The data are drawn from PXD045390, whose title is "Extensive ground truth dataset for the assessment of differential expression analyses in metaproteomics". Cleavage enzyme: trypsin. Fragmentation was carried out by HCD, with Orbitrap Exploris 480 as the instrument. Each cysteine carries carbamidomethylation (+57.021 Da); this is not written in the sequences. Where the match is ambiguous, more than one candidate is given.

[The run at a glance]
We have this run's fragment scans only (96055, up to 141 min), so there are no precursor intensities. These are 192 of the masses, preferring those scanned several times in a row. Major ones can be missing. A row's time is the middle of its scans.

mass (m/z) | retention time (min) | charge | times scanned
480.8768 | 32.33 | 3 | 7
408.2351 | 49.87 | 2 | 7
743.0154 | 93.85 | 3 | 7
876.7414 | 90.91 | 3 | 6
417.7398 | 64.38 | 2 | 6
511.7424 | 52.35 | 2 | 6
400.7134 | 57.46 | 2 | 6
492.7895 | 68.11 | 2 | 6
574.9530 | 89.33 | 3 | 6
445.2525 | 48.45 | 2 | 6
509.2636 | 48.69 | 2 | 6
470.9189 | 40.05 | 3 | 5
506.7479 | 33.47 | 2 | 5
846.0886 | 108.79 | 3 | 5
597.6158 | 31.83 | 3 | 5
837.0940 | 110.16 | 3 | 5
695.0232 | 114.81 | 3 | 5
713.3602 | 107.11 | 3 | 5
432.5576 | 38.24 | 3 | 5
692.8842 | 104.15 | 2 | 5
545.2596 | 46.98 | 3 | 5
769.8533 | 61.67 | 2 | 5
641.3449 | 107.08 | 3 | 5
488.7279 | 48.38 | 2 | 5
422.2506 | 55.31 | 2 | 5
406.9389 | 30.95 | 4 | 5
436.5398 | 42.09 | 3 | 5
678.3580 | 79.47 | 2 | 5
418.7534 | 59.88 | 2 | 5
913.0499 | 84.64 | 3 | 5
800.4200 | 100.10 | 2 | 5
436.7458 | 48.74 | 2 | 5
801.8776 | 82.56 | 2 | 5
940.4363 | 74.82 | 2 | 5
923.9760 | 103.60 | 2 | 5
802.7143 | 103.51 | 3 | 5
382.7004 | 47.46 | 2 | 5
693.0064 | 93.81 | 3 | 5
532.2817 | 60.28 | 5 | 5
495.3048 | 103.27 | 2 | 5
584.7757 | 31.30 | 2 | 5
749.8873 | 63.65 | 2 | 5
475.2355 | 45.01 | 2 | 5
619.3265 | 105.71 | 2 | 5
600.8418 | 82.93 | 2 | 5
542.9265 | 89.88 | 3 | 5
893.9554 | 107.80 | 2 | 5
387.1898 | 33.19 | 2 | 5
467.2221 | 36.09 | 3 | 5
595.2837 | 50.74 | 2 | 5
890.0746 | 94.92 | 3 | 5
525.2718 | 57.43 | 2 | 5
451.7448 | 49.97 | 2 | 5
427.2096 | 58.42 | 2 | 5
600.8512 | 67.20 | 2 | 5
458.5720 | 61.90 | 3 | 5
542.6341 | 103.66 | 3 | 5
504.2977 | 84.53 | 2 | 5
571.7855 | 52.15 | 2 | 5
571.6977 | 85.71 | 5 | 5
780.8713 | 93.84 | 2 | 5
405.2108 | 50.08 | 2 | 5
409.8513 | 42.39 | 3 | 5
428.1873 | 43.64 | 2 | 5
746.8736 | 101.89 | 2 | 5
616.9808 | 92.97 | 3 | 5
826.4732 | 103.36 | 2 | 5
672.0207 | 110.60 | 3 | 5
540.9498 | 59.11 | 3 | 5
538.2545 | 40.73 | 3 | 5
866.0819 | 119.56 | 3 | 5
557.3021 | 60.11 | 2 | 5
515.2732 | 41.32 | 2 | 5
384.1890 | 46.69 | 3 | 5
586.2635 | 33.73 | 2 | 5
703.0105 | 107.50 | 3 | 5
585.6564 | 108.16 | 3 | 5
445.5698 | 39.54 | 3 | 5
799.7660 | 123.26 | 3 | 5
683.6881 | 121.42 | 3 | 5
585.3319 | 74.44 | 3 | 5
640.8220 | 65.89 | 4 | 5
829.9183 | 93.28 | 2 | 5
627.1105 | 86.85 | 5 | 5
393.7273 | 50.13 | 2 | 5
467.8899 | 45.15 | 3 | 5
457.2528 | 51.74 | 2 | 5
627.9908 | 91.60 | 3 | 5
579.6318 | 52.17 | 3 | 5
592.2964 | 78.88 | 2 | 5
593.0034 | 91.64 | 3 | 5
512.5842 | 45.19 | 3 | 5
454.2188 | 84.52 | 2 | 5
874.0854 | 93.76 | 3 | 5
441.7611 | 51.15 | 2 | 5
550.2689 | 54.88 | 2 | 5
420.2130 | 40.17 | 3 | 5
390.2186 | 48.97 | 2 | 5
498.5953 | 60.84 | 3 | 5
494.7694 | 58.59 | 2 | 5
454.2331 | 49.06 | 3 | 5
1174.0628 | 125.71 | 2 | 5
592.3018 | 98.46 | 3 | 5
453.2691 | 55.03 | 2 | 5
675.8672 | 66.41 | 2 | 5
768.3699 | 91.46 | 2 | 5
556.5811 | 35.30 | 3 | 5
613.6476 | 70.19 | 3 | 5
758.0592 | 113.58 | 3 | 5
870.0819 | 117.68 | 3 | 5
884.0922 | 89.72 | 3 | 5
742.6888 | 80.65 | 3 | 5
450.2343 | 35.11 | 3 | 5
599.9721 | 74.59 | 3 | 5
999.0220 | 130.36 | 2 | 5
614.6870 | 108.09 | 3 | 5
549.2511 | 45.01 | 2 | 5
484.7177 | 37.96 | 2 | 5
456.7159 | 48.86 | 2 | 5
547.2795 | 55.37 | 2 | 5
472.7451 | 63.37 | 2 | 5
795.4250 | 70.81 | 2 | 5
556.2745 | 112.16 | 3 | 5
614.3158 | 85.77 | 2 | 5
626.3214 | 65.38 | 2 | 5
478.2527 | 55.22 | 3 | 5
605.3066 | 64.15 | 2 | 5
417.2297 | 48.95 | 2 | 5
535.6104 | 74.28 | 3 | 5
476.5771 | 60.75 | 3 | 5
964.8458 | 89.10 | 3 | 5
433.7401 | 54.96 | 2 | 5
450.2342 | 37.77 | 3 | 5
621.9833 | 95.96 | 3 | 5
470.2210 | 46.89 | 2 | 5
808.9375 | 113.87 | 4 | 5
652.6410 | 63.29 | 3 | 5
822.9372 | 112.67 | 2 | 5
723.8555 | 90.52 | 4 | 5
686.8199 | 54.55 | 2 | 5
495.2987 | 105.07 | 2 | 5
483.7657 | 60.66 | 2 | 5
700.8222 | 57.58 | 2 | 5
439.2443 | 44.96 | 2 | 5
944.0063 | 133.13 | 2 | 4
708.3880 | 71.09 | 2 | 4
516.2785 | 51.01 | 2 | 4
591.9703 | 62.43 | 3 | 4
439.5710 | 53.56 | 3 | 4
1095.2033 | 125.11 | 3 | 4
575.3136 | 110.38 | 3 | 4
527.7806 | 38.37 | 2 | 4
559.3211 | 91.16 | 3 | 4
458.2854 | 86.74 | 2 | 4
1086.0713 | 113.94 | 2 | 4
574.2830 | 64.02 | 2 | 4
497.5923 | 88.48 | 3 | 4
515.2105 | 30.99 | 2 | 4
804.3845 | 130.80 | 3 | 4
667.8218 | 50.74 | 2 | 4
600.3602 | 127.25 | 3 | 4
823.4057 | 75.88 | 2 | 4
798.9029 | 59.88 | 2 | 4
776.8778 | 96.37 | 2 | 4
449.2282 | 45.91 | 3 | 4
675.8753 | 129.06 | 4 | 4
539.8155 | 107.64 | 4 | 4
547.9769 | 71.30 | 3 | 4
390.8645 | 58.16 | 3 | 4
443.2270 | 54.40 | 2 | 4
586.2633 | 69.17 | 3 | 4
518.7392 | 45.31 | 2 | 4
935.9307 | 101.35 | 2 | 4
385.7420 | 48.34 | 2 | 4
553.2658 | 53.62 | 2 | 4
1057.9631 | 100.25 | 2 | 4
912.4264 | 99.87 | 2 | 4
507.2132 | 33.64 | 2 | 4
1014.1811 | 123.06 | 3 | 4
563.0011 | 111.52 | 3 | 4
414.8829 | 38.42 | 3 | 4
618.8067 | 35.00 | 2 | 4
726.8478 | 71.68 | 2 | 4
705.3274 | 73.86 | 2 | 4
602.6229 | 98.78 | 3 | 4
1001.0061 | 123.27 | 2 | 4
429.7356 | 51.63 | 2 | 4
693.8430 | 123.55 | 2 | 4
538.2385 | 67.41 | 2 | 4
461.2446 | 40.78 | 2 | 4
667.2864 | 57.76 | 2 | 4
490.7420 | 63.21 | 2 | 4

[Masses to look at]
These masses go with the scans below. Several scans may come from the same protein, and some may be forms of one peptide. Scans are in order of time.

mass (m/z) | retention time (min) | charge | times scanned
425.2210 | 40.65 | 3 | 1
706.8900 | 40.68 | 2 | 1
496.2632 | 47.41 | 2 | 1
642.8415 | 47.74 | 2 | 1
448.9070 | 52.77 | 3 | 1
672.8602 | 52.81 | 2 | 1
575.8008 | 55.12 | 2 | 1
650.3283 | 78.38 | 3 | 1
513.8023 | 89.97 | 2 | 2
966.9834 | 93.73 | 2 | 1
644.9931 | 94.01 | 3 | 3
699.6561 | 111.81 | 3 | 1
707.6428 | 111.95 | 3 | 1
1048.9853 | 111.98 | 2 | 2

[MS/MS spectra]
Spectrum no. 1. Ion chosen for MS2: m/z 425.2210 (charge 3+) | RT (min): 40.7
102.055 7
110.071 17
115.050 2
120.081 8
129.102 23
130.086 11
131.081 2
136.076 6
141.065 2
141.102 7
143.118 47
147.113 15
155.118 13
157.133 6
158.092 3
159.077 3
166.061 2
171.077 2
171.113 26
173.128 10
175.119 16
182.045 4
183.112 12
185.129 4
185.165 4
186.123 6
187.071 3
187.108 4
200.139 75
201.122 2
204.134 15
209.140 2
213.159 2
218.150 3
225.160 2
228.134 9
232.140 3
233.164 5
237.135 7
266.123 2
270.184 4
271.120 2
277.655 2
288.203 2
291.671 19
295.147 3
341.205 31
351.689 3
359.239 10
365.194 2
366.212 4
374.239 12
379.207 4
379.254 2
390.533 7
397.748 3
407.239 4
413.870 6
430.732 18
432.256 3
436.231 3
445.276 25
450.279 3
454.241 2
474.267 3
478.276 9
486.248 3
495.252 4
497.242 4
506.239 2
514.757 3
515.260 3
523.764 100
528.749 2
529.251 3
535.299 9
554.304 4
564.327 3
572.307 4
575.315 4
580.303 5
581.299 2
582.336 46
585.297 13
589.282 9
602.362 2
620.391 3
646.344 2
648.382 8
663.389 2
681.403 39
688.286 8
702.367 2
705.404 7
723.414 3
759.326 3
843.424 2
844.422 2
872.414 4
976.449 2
Proposed peptides:
* NIGEERTDAIR [99%]
Explained peaks: y9(2+) = 523.764, a2 = 200.139, y7(2+) = 430.732, y1 = 175.119, y3 = 359.239, b2 = 228.134, Imm-E = 102.055, y10(2+) = 580.303, y6(2+) = 366.212, y8(2+) = 495.252, y5 = 575.315, y9-H2O(2+) 13C = 515.260, y9-H2O(2+) = 514.757, y1-NH3 = 158.092, y4 = 474.267, y8-H2O(2+) = 486.248, y7-NH3 13C = 844.422, y2 = 288.203, y7-NH3 = 843.424

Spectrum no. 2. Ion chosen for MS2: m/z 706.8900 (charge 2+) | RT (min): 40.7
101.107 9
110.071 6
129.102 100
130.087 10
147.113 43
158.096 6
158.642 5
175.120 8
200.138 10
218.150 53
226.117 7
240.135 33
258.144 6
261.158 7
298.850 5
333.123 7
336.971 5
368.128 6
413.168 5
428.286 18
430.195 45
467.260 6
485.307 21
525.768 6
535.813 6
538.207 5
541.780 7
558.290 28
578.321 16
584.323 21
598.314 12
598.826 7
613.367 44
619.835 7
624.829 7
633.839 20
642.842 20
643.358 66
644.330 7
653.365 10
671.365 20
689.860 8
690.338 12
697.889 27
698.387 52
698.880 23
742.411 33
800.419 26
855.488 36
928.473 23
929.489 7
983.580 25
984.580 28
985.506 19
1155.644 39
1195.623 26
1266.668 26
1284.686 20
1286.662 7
Proposed peptides:
* KEGDKLEGAGPLAK [99%]
Explained peaks: y1-H2O = 129.102, y2 = 218.150, precursor-NH3(2+) = 698.387, b4 = 430.195, y7 = 613.367, y1 = 147.113, y12 = 1155.644, y9 = 855.488, y8 = 742.411, b2-H2O = 240.135, y10 13C = 984.580, b5 = 558.290, precursor-H2O(2+) = 697.889, b13 = 1266.668, b7 = 800.419, b12 = 1195.623, y10 = 983.580, b9 = 928.473, y5 = 485.307, y13(2+) = 642.842, b13(2+) = 633.839, y13 = 1284.686, b6 = 671.365, b10 = 985.506, y4 = 428.286, y12(2+) = 578.321, b12(2+) = 598.314, y1-NH3 = 130.087, b6-H2O = 653.365, y2-H2O = 200.138, a1 = 101.107, internal-AGP = 226.117, b13-H2O(2+) = 624.829, b11(2+) = 541.780, b2 = 258.144, b4-NH3 = 413.168

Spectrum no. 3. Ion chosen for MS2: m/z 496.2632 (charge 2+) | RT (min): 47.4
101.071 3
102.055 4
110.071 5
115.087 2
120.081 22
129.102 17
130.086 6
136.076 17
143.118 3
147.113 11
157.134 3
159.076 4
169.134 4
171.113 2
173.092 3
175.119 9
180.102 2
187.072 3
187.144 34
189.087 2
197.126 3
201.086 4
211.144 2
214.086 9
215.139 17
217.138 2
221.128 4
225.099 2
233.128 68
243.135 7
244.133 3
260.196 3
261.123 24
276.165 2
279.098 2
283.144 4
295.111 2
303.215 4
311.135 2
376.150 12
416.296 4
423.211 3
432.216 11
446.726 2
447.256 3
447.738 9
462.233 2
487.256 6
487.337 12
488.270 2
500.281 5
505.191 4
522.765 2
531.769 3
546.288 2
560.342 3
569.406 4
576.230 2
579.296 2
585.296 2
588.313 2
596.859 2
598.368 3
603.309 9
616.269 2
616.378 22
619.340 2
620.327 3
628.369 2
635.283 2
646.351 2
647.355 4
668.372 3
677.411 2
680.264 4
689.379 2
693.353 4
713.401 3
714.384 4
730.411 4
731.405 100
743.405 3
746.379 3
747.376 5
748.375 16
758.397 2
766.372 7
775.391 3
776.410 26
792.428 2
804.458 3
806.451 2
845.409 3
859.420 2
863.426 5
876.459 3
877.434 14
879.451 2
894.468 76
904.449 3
Proposed peptides:
* PYDEAIRK [99%]
Explained peaks: y6 = 731.405, y7 = 894.468, a2 = 233.128, b2 = 261.123, y5 = 616.378, Imm-Y = 136.076, y1-H2O = 129.102, y7-NH3 = 877.434, b3 = 376.150, y4 = 487.337, y1 = 147.113, y7(2+) = 447.738, y1-NH3 = 130.086, precursor-H2O(2+) = 487.256, internal-EA = 201.086, Imm-E = 102.055, y2 = 303.215, y6-NH3 = 714.384, y3 = 416.296, b4 = 505.191, internal-EA-CO = 173.092, y7-H2O = 876.459, b7(2+) = 423.211, y6-H2O = 713.401, b7 = 845.409, y5-H2O = 598.368, internal-YD = 279.098, b5 = 576.230

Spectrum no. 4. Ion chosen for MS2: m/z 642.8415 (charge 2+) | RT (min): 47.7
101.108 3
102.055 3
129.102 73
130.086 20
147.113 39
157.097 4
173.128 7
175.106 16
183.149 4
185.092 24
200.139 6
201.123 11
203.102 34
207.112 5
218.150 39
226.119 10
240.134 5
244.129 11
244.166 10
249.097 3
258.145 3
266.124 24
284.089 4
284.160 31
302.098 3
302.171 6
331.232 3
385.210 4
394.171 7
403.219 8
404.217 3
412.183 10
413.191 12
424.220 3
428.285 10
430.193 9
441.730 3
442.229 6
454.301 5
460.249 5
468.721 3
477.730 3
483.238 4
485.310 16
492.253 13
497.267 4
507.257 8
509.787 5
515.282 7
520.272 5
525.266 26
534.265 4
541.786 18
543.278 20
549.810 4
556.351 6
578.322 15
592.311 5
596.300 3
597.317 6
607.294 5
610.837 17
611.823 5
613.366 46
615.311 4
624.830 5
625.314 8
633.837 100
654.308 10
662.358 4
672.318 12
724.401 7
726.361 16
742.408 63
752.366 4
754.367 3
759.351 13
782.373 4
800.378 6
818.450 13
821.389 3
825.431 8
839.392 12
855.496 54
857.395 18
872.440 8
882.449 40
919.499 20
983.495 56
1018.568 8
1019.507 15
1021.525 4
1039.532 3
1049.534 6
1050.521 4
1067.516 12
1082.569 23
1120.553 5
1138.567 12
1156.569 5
Compared with scan 2, the neutral mass is about 128.10 Da lighter. Recurring here: that scan's y1, y2, y4, y5, y7, y8, y9 and y12(2+). Moved by the same mass: scan 2's b4 to 302.098 (b3 here), b5 to 430.193 (b4 here), b6 to 543.278 (b5 here), b7 to 672.318 (b6 here), b9 to 800.378 (b8 here).
Proposed peptides:
* EGDKLEGAGPLAK [99%]
Explained peaks: precursor-H2O(2+) = 633.837, y1-H2O = 129.102, y8 = 742.408, y9 = 855.496, y7 = 613.366, y2 = 218.150, y1 = 147.113, b5-H2O = 525.266, y1-NH3 = 130.086, b5 = 543.278, b9 = 857.395, y5 = 485.310, y12(2+) = 578.322, b6 = 672.318, b12 = 1138.567, b9-H2O = 839.392, internal-DK = 244.129, y2-NH3 = 201.123, internal-AGP = 226.119, y4 = 428.285, b6-H2O = 654.308, b4-H2O = 412.183, b4 = 430.193, y8-H2O = 724.401, a5 = 515.282, y6 = 556.351, b11-H2O = 1049.534, b8 = 800.378, y2-H2O = 200.139, b12-H2O = 1120.553, b11-NH3 = 1050.521, y11(2+) = 549.810, b8-H2O = 782.373, b11(2+) = 534.265, b3-H2O = 284.089, a1 = 102.055, b3 = 302.098, Imm-K = 101.108, b10(2+) = 477.730, b10-H2O(2+) = 468.721, y3 = 331.232

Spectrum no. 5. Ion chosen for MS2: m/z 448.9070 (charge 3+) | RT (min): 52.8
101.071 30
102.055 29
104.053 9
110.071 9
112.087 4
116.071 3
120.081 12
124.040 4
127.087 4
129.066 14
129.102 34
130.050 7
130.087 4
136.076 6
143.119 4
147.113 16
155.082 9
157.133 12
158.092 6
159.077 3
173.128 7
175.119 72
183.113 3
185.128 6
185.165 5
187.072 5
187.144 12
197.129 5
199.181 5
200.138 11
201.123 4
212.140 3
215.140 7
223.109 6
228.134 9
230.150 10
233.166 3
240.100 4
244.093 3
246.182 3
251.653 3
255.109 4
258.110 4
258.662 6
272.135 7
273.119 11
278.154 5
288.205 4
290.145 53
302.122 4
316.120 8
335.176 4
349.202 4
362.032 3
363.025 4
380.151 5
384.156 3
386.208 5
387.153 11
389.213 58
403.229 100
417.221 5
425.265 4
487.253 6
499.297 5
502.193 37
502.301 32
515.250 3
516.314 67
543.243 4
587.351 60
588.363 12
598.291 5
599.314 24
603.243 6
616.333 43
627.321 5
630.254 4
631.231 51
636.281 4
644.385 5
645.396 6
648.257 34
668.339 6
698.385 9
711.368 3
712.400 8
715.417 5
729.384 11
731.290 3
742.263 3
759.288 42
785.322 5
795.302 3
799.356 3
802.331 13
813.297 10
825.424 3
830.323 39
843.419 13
Proposed peptides:
* TKAGEELNLVDR [99%]
Explained peaks: y1 = 175.119, y3 = 389.213, y2 = 290.145, y5 = 616.333, y4 = 502.301, Imm-E = 102.055, y5-NH3 = 599.314, b8 = 843.419, internal-AGEE = 387.153, b7 = 729.384, y2-NH3 = 273.119, b2 = 230.150, y6-NH3 = 712.400, y2-H2O = 272.135, y1-NH3 = 158.092, b5 = 487.253, b6-H2O = 598.291, internal-AGE-H2O = 240.100, internal-AGE = 258.110, Imm-R-NH3 = 112.087, b2-H2O = 212.140, y4(2+) = 251.653, b7-H2O = 711.368
Apparently also in the isolation window: DRDDEQAILDR/3 at m/z 449.22, with y3 = 403.229, y4 = 516.314, y5 = 587.351, b5 = 631.231, b6 = 759.288, b7 = 830.323

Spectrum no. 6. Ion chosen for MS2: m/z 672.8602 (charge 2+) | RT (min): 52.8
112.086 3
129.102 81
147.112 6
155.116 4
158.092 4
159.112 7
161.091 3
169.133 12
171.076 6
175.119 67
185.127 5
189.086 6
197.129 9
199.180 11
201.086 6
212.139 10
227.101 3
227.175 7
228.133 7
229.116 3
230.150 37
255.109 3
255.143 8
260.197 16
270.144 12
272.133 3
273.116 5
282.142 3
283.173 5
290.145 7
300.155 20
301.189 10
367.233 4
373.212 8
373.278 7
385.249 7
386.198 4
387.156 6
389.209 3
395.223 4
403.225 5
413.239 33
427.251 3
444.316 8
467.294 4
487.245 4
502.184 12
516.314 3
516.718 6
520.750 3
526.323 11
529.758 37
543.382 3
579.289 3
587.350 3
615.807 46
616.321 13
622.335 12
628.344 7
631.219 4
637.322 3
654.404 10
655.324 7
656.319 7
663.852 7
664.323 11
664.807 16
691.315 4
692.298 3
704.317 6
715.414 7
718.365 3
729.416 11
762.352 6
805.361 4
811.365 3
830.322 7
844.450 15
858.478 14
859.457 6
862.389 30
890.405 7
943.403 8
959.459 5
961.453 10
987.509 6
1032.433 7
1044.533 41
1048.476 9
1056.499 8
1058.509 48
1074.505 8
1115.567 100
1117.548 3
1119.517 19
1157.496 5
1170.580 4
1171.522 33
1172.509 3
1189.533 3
The same neutral mass as scan 5, in a different charge state and at about the same time. Recurring here: scan 5's b2, b5, y1, y2 and y3.
Proposed peptides:
* TKAGEELNLVDR [99%]
Explained peaks: y10 = 1115.567, y1 = 175.119, y9 = 1044.533, b2 = 230.150, y7 = 858.478, y11(2+) = 622.335, y6 = 729.416, b3 = 301.189, b2-H2O = 212.139, precursor-H2O(2+) = 663.852, y2 = 290.145, y8 = 987.509, b3-H2O = 283.173, y2-NH3 = 273.116, b11 = 1170.580, y1-NH3 = 158.092, b5 = 487.245, y3 = 389.209, Imm-R-NH3 = 112.086, y2-H2O = 272.133
Apparently also in the isolation window: DRDDEQAILDR/2 at m/z 673.32, with y4 = 516.314, y5 = 587.350, y6 = 715.414, b7 = 830.322, y7 = 844.450, b9 = 1056.499, y9 = 1074.505, b10 = 1171.522

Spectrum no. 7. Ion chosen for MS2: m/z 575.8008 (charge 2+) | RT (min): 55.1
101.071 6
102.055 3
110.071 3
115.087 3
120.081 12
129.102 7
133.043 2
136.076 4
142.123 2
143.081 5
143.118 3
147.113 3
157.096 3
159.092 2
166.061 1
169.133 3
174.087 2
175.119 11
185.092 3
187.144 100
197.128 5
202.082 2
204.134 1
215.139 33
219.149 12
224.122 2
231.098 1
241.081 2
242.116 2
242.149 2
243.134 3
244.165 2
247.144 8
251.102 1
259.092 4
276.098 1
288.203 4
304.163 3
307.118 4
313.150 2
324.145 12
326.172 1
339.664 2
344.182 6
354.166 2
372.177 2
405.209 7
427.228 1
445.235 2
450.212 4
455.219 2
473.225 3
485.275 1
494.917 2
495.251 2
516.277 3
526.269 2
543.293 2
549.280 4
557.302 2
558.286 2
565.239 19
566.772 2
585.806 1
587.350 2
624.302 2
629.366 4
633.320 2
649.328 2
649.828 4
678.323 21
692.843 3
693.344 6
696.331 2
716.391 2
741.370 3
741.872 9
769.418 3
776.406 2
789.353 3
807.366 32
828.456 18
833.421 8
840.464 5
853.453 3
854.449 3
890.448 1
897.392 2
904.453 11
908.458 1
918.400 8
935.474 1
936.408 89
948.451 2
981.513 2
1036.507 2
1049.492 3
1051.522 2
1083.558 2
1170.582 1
Proposed peptides:
* VFAGM(ox)IASNPK [90%]
Explained peaks: Imm-F = 120.081, a2 = 219.149, y9 = 904.453, b2 = 247.144, y8 = 833.421, y1-H2O = 129.102, y6 = 629.366, y5 = 516.277, y8-CH4SO = 769.418, y1 = 147.113, y7 = 776.406, y2 = 244.165, y10(2+) = 526.269, y4 = 445.235, y10 = 1051.522, y4-H2O = 427.228
Apparently also in the isolation window: TLEELCTER/2 at m/z 575.77, with y1 = 175.119, b2 = 215.139, y2 = 304.163, b3 = 344.182, y3 = 405.209, b4 = 473.225, y4 = 565.239, y5 = 678.323, y6 = 807.366, y7 = 936.408, y8 = 1049.492

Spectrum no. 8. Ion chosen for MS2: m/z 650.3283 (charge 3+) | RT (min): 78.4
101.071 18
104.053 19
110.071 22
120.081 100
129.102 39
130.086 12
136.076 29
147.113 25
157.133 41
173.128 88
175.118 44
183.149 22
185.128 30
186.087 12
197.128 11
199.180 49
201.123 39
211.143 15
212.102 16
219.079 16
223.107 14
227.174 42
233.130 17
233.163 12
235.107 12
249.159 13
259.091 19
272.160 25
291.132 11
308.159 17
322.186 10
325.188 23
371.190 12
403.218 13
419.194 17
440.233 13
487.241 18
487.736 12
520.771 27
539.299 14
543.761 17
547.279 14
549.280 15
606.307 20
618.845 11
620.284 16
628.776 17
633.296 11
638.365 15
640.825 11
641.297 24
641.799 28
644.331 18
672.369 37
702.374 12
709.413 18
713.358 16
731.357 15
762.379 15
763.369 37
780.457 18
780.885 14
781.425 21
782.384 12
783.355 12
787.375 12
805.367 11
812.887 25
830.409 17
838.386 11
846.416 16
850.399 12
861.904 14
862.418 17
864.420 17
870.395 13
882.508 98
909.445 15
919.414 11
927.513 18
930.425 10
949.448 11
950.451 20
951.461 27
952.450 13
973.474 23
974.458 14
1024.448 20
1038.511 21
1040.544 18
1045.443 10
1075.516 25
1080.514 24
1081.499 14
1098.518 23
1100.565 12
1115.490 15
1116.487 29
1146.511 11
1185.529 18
Proposed peptides:
* NPIVM(ox)QAVTEHFAGSGFK [90%]
Explained peaks: Imm-F = 120.081, y1-H2O = 129.102, y14(2+) = 763.369, y15(2+) = 812.887, y1 = 147.113, y10 = 1080.514, b3 = 325.188, Imm-H = 110.071, Imm-M = 104.053, Imm-Q = 101.071, precursor-H2O(3+) = 644.331, b3-NH3 = 308.159, y7 = 713.358, b2 = 212.102, y14-CH4SO(2+) = 731.357, y17-NH3(2+) = 909.445, y1-NH3 = 130.086

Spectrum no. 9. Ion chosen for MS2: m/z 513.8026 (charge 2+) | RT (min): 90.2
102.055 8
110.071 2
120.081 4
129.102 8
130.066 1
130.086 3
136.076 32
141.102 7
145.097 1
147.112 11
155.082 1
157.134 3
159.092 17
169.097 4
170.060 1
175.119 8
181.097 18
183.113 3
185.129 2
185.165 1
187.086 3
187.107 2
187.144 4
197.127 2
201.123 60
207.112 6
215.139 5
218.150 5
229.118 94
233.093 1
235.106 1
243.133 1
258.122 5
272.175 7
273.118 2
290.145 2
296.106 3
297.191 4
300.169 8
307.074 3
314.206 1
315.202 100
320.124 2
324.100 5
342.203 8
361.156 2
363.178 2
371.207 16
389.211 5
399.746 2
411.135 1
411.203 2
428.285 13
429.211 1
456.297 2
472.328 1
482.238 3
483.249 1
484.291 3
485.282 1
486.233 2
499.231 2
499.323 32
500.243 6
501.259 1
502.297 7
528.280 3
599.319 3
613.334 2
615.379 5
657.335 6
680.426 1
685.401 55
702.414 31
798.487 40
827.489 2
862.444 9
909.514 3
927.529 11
Proposed peptides:
* VEIWAIPAK [99%]
Explained peaks: y3 = 315.202, b2 = 229.118, a2 = 201.123, y6 = 685.401, y7 = 798.487, y5 = 499.323, Imm-W = 159.092, internal-IWA = 371.207, y4 = 428.285, y1 = 147.112, y8 = 927.529, internal-IW = 300.169, y1-H2O = 129.102, Imm-E = 102.055, b3 = 342.203, internal-PA-CO = 141.102, internal-IW-CO = 272.175, internal-EI-CO = 215.139, internal-WA = 258.122, y2 = 218.150, internal-PA = 169.097, y3-H2O = 297.191, b4 = 528.280, internal-AI-CO = 157.134, b5 = 599.319, y8-H2O = 909.514, internal-IWAI = 484.291, y1-NH3 = 130.086, y7(2+) = 399.746, internal-AI = 185.129, internal-EIW-H2O = 411.203, internal-EI = 243.133, internal-EIW = 429.211, a3 = 314.206

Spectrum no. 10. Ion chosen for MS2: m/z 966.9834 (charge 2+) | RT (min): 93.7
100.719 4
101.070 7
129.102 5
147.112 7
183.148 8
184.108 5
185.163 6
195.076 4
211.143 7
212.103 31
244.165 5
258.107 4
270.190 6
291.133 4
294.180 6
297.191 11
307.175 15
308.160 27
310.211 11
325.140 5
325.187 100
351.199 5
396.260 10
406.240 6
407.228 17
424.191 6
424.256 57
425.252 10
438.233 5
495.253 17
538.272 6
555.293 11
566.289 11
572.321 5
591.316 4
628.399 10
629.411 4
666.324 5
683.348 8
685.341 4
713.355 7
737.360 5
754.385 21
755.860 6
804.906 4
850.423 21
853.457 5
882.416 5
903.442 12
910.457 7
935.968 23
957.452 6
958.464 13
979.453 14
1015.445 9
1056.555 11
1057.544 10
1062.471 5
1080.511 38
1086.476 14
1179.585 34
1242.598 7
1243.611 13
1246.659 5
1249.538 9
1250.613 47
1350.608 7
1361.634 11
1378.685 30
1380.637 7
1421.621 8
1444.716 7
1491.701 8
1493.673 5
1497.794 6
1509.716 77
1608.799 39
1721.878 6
Against scan 8, the neutral mass is about 16.01 Da lighter. Recurring here: scan 8's b2, b3, y1, y7 and y10.
Proposed peptides:
* NPIVMQAVTEHFAGSGFK [99%]
Explained peaks: b3 = 325.187, y14 = 1509.716, b4 = 424.256, y12 = 1250.613, y15 = 1608.799, y10 = 1080.511, y11 = 1179.585, b2 = 212.103, y13 = 1378.685, b3-NH3 = 308.160, b7 = 754.385, y8 = 850.423, b4-NH3 = 407.228, y5 = 495.253, b3-H2O = 307.175, y9 = 979.453, precursor-NH3(2+) = 958.464, y13-NH3 = 1361.634, b5 = 555.293, y6 = 566.289, internal-PIV = 310.211, a3 = 297.191, a4 = 396.260, internal-PI-CO = 183.148, b6 = 683.348, y14-H2O = 1491.701, internal-PI = 211.143, Imm-Q = 101.070, y1 = 147.112, y7 = 713.355, y16 = 1721.878, b4-H2O = 406.240, b5-NH3 = 538.272, y2 = 294.180, b8 = 853.457, y3 = 351.199, a2 = 184.108, b6-NH3 = 666.324, b7-NH3 = 737.360, y1-H2O = 129.102, y4 = 438.233, y15(2+) = 804.906, b2-NH3 = 195.076

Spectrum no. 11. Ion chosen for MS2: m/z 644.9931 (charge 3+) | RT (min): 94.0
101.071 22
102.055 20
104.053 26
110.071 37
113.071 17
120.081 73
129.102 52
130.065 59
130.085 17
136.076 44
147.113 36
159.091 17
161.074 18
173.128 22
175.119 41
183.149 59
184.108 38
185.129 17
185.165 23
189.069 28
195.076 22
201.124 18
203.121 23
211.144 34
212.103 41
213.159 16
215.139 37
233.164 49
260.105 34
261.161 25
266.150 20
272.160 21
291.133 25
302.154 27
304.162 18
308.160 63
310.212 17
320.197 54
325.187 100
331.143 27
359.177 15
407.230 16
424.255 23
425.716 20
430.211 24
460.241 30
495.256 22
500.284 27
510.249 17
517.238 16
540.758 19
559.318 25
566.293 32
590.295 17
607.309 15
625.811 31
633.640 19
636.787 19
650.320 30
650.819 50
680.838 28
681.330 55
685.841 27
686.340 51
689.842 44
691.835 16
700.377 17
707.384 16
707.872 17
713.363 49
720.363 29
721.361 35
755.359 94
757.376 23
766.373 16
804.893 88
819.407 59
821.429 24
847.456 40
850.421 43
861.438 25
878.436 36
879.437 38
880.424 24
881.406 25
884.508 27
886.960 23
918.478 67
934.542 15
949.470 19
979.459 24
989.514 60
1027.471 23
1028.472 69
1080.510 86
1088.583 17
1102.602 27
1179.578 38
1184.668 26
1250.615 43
Same neutral mass as scan 10, in a different charge state and at about the same time. The peaks in common include scan 10's y6, y7, y8, y9, y10, y11, y12 and y15(2+).
Proposed peptides:
* NPIVMQAVTEHFAGSGFK [99%]
Explained peaks: b3 = 325.187, y14(2+) = 755.359, y15(2+) = 804.893, y10 = 1080.510, Imm-F = 120.081, b3-NH3 = 308.160, y13-NH3(2+) = 681.330, y1-H2O = 129.102, y7 = 713.363, y13(2+) = 689.842, y8 = 850.421, y12 = 1250.615, b2 = 212.103, y11 = 1179.578, a2 = 184.108, Imm-H = 110.071, y1 = 147.113, y6 = 566.293, y12(2+) = 625.811, y13-H2O(2+) = 680.838, internal-MQA = 331.143, Imm-M = 104.053, y16(2+) = 861.438, internal-VMQA = 430.211, y9 = 979.459, b4 = 424.255, Imm-Q = 101.071, y5 = 495.256, b2-NH3 = 195.076, internal-AVT = 272.160, y8(2+) = 425.716, Imm-E = 102.055, y10(2+) = 540.758, y1-NH3 = 130.085, y11(2+) = 590.295, internal-PIV = 310.212, b4-NH3 = 407.230, internal-VMQ = 359.177
Apparently also in the isolation window: HAIEHLDESPIGAAALAGTGYPIDR/4 at m/z 644.33, with y1 = 175.119, y4 = 500.284, y6 = 720.363, y8 = 878.436, y9 = 949.470

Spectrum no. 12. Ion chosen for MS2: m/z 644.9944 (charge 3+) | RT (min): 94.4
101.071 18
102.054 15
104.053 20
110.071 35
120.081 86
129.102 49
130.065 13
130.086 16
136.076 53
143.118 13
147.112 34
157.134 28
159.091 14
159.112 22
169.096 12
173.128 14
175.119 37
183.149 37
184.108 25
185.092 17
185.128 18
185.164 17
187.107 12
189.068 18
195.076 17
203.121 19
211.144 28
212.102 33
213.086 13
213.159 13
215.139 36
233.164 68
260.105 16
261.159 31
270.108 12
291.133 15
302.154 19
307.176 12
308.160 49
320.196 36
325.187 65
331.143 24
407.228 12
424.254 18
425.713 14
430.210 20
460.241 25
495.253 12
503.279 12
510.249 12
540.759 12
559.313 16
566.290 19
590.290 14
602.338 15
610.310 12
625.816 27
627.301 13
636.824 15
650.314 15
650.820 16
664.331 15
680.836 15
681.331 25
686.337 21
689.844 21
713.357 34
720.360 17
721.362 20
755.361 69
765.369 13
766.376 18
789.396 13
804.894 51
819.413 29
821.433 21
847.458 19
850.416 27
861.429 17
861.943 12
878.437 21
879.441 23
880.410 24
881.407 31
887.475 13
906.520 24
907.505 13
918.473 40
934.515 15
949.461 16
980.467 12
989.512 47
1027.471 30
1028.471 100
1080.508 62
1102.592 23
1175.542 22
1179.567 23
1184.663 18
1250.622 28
Same precursor as scan 11 and at about the same time. Recurring here: scan 11's y11, y11(2+), y12, y12(2+), y13(2+), y14(2+), y15(2+) and y16(2+).
Proposed peptides:
* NPIVMQAVTEHFAGSGFK [99%]
Explained peaks: Imm-F = 120.081, y14(2+) = 755.361, b3 = 325.187, y10 = 1080.508, y15(2+) = 804.894, y1-H2O = 129.102, b3-NH3 = 308.160, Imm-H = 110.071, y7 = 713.357, y1 = 147.112, b2 = 212.102, y12 = 1250.622, y12(2+) = 625.816, y8 = 850.416, y13-NH3(2+) = 681.331, a2 = 184.108, internal-MQA = 331.143, y11 = 1179.567, y13(2+) = 689.844, internal-VMQA = 430.210, Imm-M = 104.053, y6 = 566.290, b4 = 424.254, Imm-Q = 101.071, b2-NH3 = 195.076, y16(2+) = 861.429, y1-NH3 = 130.086, y13-H2O(2+) = 680.836, Imm-E = 102.054, y8(2+) = 425.713, y11(2+) = 590.290, y10(2+) = 540.759, b4-NH3 = 407.228, b3-H2O = 307.176, y5 = 495.253

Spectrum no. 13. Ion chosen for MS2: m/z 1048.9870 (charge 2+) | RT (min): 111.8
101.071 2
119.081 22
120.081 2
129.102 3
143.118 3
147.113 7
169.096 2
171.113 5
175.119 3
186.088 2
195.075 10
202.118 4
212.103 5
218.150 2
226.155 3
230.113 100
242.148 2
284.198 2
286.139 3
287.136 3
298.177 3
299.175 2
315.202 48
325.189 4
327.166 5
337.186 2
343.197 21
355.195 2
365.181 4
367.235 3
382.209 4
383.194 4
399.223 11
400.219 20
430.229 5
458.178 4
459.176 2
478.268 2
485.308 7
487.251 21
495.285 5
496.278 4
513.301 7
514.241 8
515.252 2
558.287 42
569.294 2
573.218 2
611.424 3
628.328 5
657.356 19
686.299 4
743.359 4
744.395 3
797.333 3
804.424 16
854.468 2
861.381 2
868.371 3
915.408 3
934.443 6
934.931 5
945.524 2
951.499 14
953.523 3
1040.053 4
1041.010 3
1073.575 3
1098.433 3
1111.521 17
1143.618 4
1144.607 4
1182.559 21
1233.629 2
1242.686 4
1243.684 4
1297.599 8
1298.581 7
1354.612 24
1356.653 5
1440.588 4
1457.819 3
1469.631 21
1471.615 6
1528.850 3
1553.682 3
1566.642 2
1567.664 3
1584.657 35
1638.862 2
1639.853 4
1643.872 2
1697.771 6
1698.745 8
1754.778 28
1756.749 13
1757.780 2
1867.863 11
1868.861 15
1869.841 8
Proposed peptides:
* TQLGLDDGDACFFVAGDPAK [99%]
Explained peaks: b2 = 230.113, y3 = 315.202, y6 = 558.287, y15 = 1584.657, y17 = 1754.778, y13 = 1354.612, y11 = 1182.559, y14 = 1469.631, y5 = 487.251, b3 = 343.197, b4 = 400.219, y7 = 657.356, y10 = 1111.521, y8 = 804.424, y18 13C = 1868.861, y9 = 951.499, internal-LGLD = 399.223, y18 = 1867.863, y12 = 1297.599, y1 = 147.113, b5 = 513.301, a5 = 485.308, y16 = 1697.771, y18(2+) = 934.443, y4 = 430.229, b2-H2O = 212.103, internal-LG = 171.113, b6 = 628.328, b5-H2O = 495.285, b4-H2O = 382.209, b4-NH3 = 383.194, b13 = 1440.588, b7 = 743.359, a2 = 202.118, b5-NH3 = 496.278, b3-H2O = 325.189, b9 = 915.408, internal-LG-CO = 143.118, y1-H2O = 129.102, y3-NH3 = 298.177, internal-GLD = 286.139, internal-LGL = 284.198, internal-QL = 242.148, y15-H2O = 1566.642, y2 = 218.150, Imm-Q = 101.071, internal-PA = 169.096, Imm-F = 120.081
Apparently also in the isolation window: KPEVDATLVAQSIAQQLER/2 at m/z 1048.57, with y1 = 175.119, b2 = 226.155, b3 = 355.195, b5 = 569.294, y6 = 744.395, b9 = 953.523, y10 = 1143.618, y11 = 1242.686

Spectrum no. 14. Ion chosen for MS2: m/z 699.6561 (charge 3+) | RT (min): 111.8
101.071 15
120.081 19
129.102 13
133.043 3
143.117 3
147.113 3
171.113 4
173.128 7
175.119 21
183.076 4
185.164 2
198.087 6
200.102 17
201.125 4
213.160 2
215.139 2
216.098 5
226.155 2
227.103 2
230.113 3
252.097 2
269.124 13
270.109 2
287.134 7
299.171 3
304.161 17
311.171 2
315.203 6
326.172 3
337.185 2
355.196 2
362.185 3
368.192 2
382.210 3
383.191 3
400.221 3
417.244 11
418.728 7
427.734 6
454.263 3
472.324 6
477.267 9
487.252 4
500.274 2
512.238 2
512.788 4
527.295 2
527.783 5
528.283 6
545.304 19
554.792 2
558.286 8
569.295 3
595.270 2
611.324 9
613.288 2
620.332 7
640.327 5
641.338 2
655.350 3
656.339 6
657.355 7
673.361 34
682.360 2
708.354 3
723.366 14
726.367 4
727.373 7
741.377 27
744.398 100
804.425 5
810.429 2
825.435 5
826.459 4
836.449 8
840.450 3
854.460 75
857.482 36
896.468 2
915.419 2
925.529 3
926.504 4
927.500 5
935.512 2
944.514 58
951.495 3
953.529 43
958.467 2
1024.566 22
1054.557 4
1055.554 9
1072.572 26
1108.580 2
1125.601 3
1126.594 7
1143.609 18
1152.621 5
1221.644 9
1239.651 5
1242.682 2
The same neutral mass as scan 13, at another charge and at about the same time. Recurring here: scan 13's b4, y1, y3, y5, y6, y7, y8 and y9.
Proposed peptides:
* TQLGLDDGDACFFVAGDPAK [85%]
* none of these [15%]
Explained peaks: Imm-F = 120.081, Imm-Q = 101.071, y1-H2O = 129.102, y6 = 558.286, y7 = 657.355, y3 = 315.203, y8 = 804.425, y7-NH3 = 640.327, y2-NH3 = 201.125, y5 = 487.252, Imm-C(cam) = 133.043, b2 = 230.113, b4 = 400.221, b4-NH3 = 383.191, y9 = 951.495, y1 = 147.113, b3-NH3 = 326.172, b4-H2O = 382.210
Apparently also in the isolation window: KPEVDATLVAQSIAQQLER/3 at m/z 699.38, with y1 = 175.119, b2 = 226.155, y2 = 304.161, b3 = 355.196, y3 = 417.244, b4 = 454.263, y4 = 545.304, b5 = 569.295, y5 = 673.361, b7 = 741.377, y6 = 744.398, b8 = 854.460, y7 = 857.482, y8 = 944.514, b9 = 953.529, b10 = 1024.566, y9 = 1072.572, y10 = 1143.609, b11 = 1152.621, b12 = 1239.651, y11 = 1242.682

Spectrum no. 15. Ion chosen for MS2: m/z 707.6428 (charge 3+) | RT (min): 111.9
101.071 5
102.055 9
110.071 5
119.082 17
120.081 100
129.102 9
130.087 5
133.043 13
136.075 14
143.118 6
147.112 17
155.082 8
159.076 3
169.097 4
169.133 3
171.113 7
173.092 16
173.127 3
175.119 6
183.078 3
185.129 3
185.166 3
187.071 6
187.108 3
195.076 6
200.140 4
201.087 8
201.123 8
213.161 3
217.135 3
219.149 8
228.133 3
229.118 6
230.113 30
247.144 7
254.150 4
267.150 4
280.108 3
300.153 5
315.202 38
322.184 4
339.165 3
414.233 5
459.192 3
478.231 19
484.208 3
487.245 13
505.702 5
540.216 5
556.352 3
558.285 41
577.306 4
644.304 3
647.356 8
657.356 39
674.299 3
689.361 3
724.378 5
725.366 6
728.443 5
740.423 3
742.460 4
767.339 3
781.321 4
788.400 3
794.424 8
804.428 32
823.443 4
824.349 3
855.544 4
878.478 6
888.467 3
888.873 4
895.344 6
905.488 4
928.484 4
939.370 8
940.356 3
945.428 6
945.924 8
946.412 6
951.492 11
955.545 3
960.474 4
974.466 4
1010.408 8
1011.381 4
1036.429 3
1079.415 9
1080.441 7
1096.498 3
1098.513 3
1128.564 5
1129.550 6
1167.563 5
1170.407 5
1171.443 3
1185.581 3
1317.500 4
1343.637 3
Compared with scan 13, this peptide measures about 23.95 Da heavier. Shared peaks include scan 13's b2, y1, y3, y5, y6, y7, y8 and y9. Shifted by that mass, divided by the ion's charge: scan 13's b9 to 939.370, y18(2+) to 946.412.
Proposed peptides:
* TQLGLDDGDACFFVAGDPAK plus an aluminium ion in place of three protons (+23.958 Da), site not determined [90%]
Explained peaks: Imm-F = 120.081, y6 = 558.285, y7 = 657.356, y3 = 315.202, y8 = 804.428, b2 = 230.113, y1 = 147.112, Imm-C(cam) = 133.043, y5 = 487.245, y9 = 951.492, y1-H2O = 129.102, b10 = 1010.408, b9 = 939.370, y2-NH3 = 201.123, internal-FV-CO = 219.149, internal-LG = 171.113, internal-FV = 247.144, internal-LD = 229.118, internal-DA = 187.071, y18(2+) = 946.412, internal-LG-CO = 143.118, Imm-Q = 101.071, y1-NH3 = 130.087, internal-PA = 169.097, b12 = 1317.500, y2-H2O = 200.140, internal-VAG = 228.133, b8 = 824.349, internal-DA-CO = 159.076

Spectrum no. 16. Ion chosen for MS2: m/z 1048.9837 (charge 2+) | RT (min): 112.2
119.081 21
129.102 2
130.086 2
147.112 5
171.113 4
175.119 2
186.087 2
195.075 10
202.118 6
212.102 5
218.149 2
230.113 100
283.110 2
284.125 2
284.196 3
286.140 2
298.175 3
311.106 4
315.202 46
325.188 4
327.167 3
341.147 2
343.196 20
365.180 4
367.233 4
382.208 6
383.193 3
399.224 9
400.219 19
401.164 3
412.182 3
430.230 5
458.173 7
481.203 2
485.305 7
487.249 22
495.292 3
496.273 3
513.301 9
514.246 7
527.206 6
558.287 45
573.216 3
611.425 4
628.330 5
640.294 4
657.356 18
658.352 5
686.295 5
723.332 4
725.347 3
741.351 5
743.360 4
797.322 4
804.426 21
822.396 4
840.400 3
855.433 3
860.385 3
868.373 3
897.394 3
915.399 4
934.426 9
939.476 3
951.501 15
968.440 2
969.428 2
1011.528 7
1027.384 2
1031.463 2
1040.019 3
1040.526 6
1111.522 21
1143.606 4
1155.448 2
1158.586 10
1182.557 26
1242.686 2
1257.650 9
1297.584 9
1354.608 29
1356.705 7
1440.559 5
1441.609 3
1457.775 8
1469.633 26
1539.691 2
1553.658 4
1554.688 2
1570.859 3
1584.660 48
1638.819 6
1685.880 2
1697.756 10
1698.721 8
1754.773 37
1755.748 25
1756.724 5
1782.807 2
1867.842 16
Same neutral mass as scan 14, at another charge and at about the same time. Recurring here: that scan's b4, y1, y3, y5, y6, y7, y8 and y9.
Proposed peptides:
* TQLGLDDGDACFFVAGDPAK [99%]
Explained peaks: b2 = 230.113, y15 = 1584.660, y3 = 315.202, y6 = 558.287, y17 = 1754.773, y13 = 1354.608, y11 = 1182.557, y14 = 1469.633, y5 = 487.249, y10 = 1111.522, y8 = 804.426, b3 = 343.196, b4 = 400.219, y7 = 657.356, y18 = 1867.842, y9 = 951.501, y16 = 1697.756, y12 = 1297.584, internal-LGLD = 399.224, y18(2+) = 934.426, b5 = 513.301, a5 = 485.305, a2 = 202.118, b4-H2O = 382.208, y1 = 147.112, b2-H2O = 212.102, b6 = 628.330, y4 = 430.230, y12-H2O(2+) = 640.294, b9 = 915.399, internal-LG = 171.113, b3-H2O = 325.188, b7 = 743.360, b5-NH3 = 496.273, b4-NH3 = 383.193, y3-NH3 = 298.175, b9-H2O = 897.394, b5-H2O = 495.292, b7-H2O = 725.347, internal-GLDD = 401.164, internal-LGL = 284.196, b10-H2O = 968.440, y2 = 218.149, internal-AGDP = 341.147, internal-DPA = 284.125, y1-H2O = 129.102, b14 = 1539.691, internal-GLD = 286.140, y1-NH3 = 130.086

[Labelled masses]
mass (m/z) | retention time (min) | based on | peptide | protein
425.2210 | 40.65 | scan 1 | NIGEERTDAIR | aspS
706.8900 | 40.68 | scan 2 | KEGDKLEGAGPLAK | aspS
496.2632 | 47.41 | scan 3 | PYDEAIRK | aspS
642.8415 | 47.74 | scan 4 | EGDKLEGAGPLAK | aspS
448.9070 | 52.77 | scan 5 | TKAGEELNLVDR | aspS
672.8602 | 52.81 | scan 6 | TKAGEELNLVDR | aspS
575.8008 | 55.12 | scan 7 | VFAGM(ox)IASNPK | aspS
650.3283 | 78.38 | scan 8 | NPIVM(ox)QAVTEHFAGSGFK | aspS
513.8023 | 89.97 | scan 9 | VEIWAIPAK | aspS
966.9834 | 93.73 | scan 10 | NPIVMQAVTEHFAGSGFK | aspS
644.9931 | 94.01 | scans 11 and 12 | NPIVMQAVTEHFAGSGFK | aspS
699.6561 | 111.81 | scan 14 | TQLGLDDGDACFFVAGDPAK | aspS
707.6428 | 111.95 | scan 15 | TQLGLDDGDACFFVAGDPAK + an aluminium ion in place of three protons (+23.958 Da) (site open) | aspS
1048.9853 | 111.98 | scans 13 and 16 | TQLGLDDGDACFFVAGDPAK | aspS

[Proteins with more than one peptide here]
- Scans 1, 2, 3, 4, 5, 6, 7, 8, 9, 10, 11, 12, 13, 14, 15 and 16: 9 peptides of Aspartate--tRNA(Asp/Asn) ligase (aspS, Q1MIW0, Rhizobium johnstonii). These scans cover residues 278-285, 295-332, 362-406 and 416-427 of its 596 residues.